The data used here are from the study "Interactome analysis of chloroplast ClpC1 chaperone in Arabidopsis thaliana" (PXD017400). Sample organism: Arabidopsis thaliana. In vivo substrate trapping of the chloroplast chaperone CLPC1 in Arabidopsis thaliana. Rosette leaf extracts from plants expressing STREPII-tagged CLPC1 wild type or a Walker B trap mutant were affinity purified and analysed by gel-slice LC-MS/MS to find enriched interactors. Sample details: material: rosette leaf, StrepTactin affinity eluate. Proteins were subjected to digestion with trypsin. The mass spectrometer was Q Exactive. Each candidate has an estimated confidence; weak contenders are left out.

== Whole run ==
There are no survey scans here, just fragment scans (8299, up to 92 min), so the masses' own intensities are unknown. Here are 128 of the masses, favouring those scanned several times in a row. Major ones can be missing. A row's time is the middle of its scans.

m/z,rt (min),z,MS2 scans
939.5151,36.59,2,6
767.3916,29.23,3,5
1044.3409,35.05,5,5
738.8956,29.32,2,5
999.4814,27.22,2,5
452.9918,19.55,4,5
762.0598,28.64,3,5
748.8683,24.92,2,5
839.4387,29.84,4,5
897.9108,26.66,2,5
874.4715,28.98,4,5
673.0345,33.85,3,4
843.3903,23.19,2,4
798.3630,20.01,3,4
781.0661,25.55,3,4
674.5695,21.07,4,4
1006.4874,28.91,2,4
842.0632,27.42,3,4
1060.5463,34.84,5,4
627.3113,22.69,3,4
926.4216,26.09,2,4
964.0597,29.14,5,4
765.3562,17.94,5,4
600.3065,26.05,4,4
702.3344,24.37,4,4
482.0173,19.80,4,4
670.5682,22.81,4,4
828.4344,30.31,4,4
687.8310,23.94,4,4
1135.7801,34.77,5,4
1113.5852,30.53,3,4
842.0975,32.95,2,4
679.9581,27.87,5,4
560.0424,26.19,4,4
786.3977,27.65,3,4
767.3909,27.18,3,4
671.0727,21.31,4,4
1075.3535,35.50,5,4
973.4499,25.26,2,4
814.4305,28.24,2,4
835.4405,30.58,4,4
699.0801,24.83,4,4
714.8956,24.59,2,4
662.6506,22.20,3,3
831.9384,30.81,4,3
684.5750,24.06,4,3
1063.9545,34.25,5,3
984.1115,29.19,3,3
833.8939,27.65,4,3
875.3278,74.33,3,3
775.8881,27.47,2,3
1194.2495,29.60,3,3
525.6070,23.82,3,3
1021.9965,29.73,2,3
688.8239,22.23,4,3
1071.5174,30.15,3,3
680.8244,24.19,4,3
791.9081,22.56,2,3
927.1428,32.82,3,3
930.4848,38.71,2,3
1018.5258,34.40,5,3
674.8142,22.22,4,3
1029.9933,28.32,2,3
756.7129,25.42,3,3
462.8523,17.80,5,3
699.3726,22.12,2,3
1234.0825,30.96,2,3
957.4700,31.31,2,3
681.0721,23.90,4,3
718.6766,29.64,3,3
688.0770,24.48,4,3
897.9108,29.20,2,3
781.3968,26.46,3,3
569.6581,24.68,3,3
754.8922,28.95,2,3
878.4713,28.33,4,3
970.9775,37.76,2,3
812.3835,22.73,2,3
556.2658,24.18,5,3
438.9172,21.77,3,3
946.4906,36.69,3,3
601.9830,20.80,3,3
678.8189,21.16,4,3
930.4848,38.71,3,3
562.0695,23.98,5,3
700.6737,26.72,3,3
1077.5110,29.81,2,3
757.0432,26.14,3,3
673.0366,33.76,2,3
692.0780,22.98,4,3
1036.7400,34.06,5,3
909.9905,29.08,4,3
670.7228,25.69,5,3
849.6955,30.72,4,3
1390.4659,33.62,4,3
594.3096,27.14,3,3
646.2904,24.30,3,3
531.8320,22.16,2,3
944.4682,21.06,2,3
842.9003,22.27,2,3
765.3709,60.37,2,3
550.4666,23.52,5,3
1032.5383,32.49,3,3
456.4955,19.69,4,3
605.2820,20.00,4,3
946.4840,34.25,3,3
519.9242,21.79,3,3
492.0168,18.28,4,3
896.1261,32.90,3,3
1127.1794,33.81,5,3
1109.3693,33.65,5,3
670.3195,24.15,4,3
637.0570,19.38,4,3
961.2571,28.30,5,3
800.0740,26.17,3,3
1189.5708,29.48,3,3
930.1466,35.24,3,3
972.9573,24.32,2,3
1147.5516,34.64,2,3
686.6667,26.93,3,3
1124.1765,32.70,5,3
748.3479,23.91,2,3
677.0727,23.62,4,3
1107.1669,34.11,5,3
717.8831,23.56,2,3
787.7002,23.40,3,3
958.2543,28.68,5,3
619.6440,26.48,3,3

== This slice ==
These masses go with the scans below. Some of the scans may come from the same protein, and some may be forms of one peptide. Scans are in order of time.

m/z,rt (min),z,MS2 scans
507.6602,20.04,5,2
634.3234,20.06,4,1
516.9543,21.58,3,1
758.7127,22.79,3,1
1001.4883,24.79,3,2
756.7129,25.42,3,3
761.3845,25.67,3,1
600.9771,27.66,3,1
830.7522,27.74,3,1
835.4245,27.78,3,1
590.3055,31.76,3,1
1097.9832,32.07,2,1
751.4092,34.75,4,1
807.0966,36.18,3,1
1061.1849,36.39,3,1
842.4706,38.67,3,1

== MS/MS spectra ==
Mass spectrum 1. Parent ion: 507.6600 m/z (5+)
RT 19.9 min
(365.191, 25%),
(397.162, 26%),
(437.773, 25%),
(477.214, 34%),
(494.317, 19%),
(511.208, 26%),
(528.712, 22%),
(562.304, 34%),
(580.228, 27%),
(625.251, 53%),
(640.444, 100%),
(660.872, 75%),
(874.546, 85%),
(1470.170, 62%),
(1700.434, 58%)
Possible sequences:
- C(cam)VHNNPQGGHLPDYAPHPAIVLK | 0.90
From: Bifunctional nuclease 1 (BBD1, Q9FWS6)
Peak labels: internal GGHL 365.191, b3 397.162, y8++ 437.773, b4 511.208, y16+++ 562.304, b5 625.251, y6 640.444, y12++ 660.872, y8 874.546

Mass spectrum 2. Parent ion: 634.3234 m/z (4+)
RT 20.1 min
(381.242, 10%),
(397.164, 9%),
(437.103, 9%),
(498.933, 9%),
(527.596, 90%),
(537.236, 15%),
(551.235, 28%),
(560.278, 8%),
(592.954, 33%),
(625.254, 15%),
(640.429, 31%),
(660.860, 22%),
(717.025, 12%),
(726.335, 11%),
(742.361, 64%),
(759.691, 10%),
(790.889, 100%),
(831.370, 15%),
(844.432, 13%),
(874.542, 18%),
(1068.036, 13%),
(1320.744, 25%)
The same neutral mass as scan 1, in a different charge state and at about the same time. The peaks in common include that scan's b3, b5, y6, y8 and y12++.
Possible sequences:
- C(cam)VHNNPQGGHLPDYAPHPAIVLK | 0.90
From: Bifunctional nuclease 1 (BBD1, Q9FWS6)
Peak labels: b3 397.164, b10++ 551.235, b5 625.254, y6 640.429, y12++ 660.860, y8 874.542, y12 1320.744

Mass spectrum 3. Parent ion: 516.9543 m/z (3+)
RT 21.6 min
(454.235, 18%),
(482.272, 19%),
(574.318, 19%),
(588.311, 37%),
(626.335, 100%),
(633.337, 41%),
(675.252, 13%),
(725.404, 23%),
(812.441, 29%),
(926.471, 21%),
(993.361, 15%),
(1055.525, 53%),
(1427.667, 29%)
Possible sequences:
- AVLPIENSVGGSIHR | 0.90
From: Arogenate dehydratase/prephenate dehydratase 1, chloroplastic (ADT1, Q9SA96)
Peak labels: y6 626.335, y12++ 633.337, y7 725.404, y8 812.441, y9 926.471, y10 1055.525

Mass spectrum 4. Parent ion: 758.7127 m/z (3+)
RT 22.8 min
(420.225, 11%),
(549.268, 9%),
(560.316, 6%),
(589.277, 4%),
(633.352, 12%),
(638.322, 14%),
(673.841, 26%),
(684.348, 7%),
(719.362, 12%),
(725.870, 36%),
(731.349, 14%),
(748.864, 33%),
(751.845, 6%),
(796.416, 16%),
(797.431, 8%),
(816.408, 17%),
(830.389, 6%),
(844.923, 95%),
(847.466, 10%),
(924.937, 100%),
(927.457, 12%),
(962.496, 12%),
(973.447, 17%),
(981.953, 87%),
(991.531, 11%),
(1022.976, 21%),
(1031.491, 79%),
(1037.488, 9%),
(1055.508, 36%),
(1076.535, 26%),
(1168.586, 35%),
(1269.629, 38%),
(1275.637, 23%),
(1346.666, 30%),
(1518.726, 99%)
Possible sequences:
- IVVNC(cam)GIGDAAQNDKGLEAAMK | 0.99
From: Large ribosomal subunit protein uL5c (RPL5, O04603)
Peak labels: y4 420.225, y5 549.268, y12++ 638.322, y13++ 673.841, y7 719.362, y14++ 731.349, b8-NH3 796.416, y16++ 816.408, y17++ 844.923, y8 847.466, y18++ 924.937, y9 962.496, y19-NH3++ 973.447, y19++ 981.953, y20-NH3++ 1022.976, y20++ 1031.491, b21-H2O++ 1055.508, y10 1076.535, y12 1275.637, y13 1346.666, y15 1518.726

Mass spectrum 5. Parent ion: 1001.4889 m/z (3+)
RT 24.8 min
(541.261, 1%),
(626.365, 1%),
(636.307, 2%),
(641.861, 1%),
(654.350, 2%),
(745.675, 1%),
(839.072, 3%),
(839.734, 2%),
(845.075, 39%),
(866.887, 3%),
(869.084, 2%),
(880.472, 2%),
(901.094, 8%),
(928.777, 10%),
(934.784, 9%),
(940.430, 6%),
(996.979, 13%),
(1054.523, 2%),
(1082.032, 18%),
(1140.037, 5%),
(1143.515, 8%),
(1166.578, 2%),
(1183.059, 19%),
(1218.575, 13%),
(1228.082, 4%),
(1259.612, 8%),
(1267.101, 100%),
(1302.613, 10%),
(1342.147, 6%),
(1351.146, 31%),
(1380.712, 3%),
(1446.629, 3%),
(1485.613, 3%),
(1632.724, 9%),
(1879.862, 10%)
Possible sequences:
- ISTPAPASDGLLFTEQDRPNGQAC(cam)LDTK | 0.90
From: Bifunctional nuclease 1 (BBD1, Q9FWS6)
Peak labels: internal PASDGL 541.261, y5 636.307, y15++ 866.887, y25+++ 901.094, y26+++ 934.784, y16++ 940.430, y17++ 996.979, y19++ 1082.032, b22-NH3++ 1140.037, y21++ 1183.059, y22++ 1218.575, y11 1259.612, y23++ 1267.101, y24++ 1302.613, y25-H2O++ 1342.147, y25++ 1351.146, y16 1879.862

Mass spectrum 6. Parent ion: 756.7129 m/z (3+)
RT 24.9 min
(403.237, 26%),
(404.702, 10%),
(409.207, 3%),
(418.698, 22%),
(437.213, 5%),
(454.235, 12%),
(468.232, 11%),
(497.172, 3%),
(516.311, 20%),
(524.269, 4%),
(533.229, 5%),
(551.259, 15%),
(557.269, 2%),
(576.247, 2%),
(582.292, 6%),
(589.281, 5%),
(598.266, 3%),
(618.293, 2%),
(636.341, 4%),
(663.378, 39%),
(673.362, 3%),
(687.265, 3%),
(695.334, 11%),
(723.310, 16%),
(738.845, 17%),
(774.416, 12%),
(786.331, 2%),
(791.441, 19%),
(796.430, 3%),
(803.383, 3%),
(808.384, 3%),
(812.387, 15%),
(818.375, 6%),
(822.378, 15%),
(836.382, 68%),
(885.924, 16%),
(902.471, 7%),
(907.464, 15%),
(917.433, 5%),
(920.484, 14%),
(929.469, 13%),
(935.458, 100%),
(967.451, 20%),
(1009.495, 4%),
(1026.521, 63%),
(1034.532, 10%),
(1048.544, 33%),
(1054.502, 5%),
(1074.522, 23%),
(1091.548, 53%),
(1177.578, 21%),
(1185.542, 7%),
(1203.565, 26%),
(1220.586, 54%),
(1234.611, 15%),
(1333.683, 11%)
Possible sequences:
- LHHLHHC(cam)RENQC(cam)TSVLVK | 0.60
- something else | 0.40
From: hypothetical protein (AT9943_LOCUS14510, A0A7G2EU65), if the peptide is right
Peak labels: b7++ 468.232, y12-NH3++ 738.845, b7-H2O 917.433, b7 935.458, y16++ 1009.495, y9 1048.544, b8-NH3 1074.522, b8 1091.548, y10 1177.578, b9-NH3 1203.565, b9 1220.586, y11 1333.683

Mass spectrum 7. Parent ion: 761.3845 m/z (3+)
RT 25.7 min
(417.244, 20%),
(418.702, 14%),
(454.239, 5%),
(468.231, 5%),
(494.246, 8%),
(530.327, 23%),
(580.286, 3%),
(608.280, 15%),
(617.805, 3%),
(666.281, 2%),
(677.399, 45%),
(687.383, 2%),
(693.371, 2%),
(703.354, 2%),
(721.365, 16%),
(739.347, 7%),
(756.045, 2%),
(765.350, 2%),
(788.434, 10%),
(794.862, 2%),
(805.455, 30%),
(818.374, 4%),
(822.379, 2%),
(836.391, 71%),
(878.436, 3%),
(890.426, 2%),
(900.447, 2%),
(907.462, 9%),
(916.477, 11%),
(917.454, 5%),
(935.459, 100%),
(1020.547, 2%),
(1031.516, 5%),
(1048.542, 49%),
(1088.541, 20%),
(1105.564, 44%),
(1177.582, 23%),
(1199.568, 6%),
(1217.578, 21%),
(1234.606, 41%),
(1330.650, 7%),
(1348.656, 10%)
Possible sequences: no confident match

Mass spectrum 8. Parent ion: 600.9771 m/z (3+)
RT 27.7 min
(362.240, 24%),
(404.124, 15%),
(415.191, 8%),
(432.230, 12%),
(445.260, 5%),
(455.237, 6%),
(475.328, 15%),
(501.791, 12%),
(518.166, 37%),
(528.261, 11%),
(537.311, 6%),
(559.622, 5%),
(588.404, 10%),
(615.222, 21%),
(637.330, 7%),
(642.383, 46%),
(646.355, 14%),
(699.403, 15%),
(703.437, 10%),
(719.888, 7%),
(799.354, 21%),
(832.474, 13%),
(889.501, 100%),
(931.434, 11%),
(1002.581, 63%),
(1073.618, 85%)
Possible sequences:
- NC(cam)ENPLALGEDLISKK | 0.99
From: Protein yippee-like At4g27740 (At4g27740, Q2V3E2)
Peak labels: y3 362.240, b3 404.124, y8++ 445.260, y4 475.328, y9++ 501.791, b4 518.166, y10++ 537.311, y5 588.404, b5 615.222, y12++ 642.383, y13++ 699.403, y6 703.437, b7 799.354, y7 832.474, y8 889.501, y9 1002.581, y10 1073.618

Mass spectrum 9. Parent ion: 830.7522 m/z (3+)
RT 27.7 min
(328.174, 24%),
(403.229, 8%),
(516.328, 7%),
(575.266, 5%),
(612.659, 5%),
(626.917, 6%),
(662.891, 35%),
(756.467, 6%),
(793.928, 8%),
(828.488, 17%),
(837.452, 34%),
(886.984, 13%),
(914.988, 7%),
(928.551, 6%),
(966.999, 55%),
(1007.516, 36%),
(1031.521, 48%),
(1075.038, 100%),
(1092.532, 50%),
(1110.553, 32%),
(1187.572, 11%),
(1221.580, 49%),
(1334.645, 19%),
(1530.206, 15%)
Possible sequences:
- VGNASEC(cam)VSFDLRPSDAINIAVR | 0.90
From: Bifunctional nuclease 1 (BBD1, Q9FWS6)
Peak labels: y12++ 662.891, y7 756.467, y14++ 793.928, y15++ 837.452, y16++ 886.984, y17++ 966.999, y18++ 1031.521, y19++ 1075.038, y20++ 1110.553, y22-NH3++ 1187.572

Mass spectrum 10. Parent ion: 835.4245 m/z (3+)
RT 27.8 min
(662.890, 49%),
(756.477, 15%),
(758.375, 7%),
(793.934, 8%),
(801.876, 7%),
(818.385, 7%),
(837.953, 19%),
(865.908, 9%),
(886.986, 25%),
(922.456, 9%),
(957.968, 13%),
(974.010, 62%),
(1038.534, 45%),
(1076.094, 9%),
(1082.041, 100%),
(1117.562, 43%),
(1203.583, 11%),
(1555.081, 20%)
Possible sequences:
- VGNASEC(pam)VSFDLRPSDAINIAVR | 0.40
- something else | 0.60
From: Bifunctional nuclease 1 (BBD1, Q9FWS6), if the peptide is right
Peak labels: y12++ 662.890, y7 756.477, y14++ 793.934, b16-H2O++ 865.908, y16++ 886.986, b18-H2O++ 957.968, y17++ 974.010, y18++ 1038.534, y19++ 1082.041, y20++ 1117.562

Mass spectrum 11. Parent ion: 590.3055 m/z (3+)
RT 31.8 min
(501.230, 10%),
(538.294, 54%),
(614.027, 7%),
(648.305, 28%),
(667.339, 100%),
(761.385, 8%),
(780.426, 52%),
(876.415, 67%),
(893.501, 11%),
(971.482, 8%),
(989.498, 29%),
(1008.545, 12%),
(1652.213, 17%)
Possible sequences:
- DKQEFIDIIETVYR | 0.90
From: Thioredoxin-like protein YLS8 (YLS8, Q9FE62)
Peak labels: b4 501.230, y4 538.294, b5 648.305, y5 667.339, b6 761.385, y6 780.426, b7 876.415, y7 893.501, b8-H2O 971.482, b8 989.498, y8 1008.545

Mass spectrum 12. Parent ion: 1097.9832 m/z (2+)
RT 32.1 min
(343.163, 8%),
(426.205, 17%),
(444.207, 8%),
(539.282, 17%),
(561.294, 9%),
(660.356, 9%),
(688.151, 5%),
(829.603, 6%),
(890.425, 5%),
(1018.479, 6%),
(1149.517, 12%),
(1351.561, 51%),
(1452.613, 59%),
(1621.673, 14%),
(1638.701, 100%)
Possible sequences:
- DNLTLWTSDMQDDVADDIK | 0.90
From: 14-3-3-like protein GF14 chi (GRF1, P42643)
Peak labels: b3 343.163, b4-H2O 426.205, b4 444.207, b5-H2O 539.282, y5 561.294, y6 660.356, y8 890.425, y9 1018.479, y10 1149.517, y12 1351.561, y13 1452.613, y14-NH3 1621.673, y14 1638.701

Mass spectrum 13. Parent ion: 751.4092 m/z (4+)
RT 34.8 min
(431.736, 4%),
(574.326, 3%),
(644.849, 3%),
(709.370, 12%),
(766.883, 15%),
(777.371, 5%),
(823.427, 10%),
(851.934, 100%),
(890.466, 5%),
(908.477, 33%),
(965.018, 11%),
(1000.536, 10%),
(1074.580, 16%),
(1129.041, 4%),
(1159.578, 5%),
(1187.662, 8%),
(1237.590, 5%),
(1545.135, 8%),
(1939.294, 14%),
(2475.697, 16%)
Possible sequences:
- YKELQDIIAILGLDELSEEDRLTVAR | 0.90
From: ATP synthase subunit beta, chloroplastic (atpB, P19366)
Peak labels: y11++ 644.849, y12++ 709.370, y13++ 766.883, b6 777.371, y14++ 823.427, y15++ 851.934, b7 890.466, y16++ 908.477, y17++ 965.018, y18++ 1000.536, b9 1074.580, b10 1187.662

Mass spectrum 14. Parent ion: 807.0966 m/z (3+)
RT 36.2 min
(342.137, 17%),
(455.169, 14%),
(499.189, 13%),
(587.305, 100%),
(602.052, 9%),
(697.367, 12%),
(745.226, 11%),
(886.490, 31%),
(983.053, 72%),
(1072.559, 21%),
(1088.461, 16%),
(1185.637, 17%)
Possible sequences:
- FFC(cam)PIVNLDKLWSLVPEDVK | 0.90
From: Large ribosomal subunit protein uL15y (RPL27AB, Q9LR33) (or a close relative)
Peak labels: b3 455.169, y5 587.305, y8 886.490, y17++ 983.053, y9 1072.559, y10 1185.637

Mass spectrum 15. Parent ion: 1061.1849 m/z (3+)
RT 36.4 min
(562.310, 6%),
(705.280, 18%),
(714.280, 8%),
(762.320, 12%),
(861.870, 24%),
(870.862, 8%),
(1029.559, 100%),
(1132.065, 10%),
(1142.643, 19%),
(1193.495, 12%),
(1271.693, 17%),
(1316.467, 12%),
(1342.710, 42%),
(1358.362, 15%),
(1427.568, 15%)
Possible sequences:
- NDDEDAKEEFFSLVTVAEIPAEGLSGLGTK | 0.60
- something else | 0.40
From: Large ribosomal subunit protein eL31z (RPL31A, Q9SLL7) (or a close relative), if the peptide is right
Peak labels: y6 562.310, b12-H2O++ 705.280, b12++ 714.280, b13-NH3++ 762.320, b15-H2O++ 861.870, y11 1029.559, y12 1142.643, y13 1271.693, y14 1342.710, b12 1427.568

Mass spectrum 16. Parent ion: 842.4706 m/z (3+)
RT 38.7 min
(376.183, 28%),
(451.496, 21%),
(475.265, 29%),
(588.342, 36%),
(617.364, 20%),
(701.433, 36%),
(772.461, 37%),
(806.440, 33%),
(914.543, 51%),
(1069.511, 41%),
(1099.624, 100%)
Possible sequences:
- VLSGESGAIADSLILNAAAALLVSNR | 0.60
- something else | 0.40
From: Anthranilate phosphoribosyltransferase, chloroplastic (PAT1, Q02166), if the peptide is right
Peak labels: y4 475.265, y5 588.342, y6 701.433, y7 772.461, y9 914.543, b12-H2O 1069.511, y11 1099.624

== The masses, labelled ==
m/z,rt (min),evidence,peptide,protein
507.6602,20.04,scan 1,C(cam)VHNNPQGGHLPDYAPHPAIVLK,BBD1
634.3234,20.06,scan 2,C(cam)VHNNPQGGHLPDYAPHPAIVLK,BBD1
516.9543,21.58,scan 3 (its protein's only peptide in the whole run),AVLPIENSVGGSIHR,ADT1 (rests on one peptide)
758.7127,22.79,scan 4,IVVNC(cam)GIGDAAQNDKGLEAAMK,RPL5
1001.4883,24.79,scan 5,ISTPAPASDGLLFTEQDRPNGQAC(cam)LDTK,BBD1
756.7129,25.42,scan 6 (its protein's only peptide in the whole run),LHHLHHC(cam)RENQC(cam)TSVLVK (uncertain),"hypothetical protein (A0A7G2EU65), if the peptide is right (rests on one peptide)"
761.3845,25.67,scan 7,unknown,-
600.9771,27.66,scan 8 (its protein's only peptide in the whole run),NC(cam)ENPLALGEDLISKK,At4g27740 (rests on one peptide)
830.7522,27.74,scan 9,VGNASEC(cam)VSFDLRPSDAINIAVR,BBD1
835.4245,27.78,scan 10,VGNASEC(pam)VSFDLRPSDAINIAVR (only a guess),"BBD1, if the peptide is right"
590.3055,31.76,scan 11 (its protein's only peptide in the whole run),DKQEFIDIIETVYR,YLS8 (rests on one peptide)
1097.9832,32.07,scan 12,DNLTLWTSDMQDDVADDIK,GRF1
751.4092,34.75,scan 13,YKELQDIIAILGLDELSEEDRLTVAR,atpB
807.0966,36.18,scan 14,FFC(cam)PIVNLDKLWSLVPEDVK,RPL27AB (or a close relative)
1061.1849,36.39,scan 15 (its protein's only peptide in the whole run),NDDEDAKEEFFSLVTVAEIPAEGLSGLGTK (uncertain),"RPL31A (or a close relative), if the peptide is right (rests on one peptide)"
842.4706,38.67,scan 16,VLSGESGAIADSLILNAAAALLVSNR (uncertain),"PAT1, if the peptide is right"

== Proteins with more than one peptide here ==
- Scans 1, 2, 5 and 9: 3 peptides of Bifunctional nuclease 1 (BBD1, Q9FWS6). These scans cover residues 117-139, 211-233 and 258-285 of its 325 residues. Scan 10 may belong here too.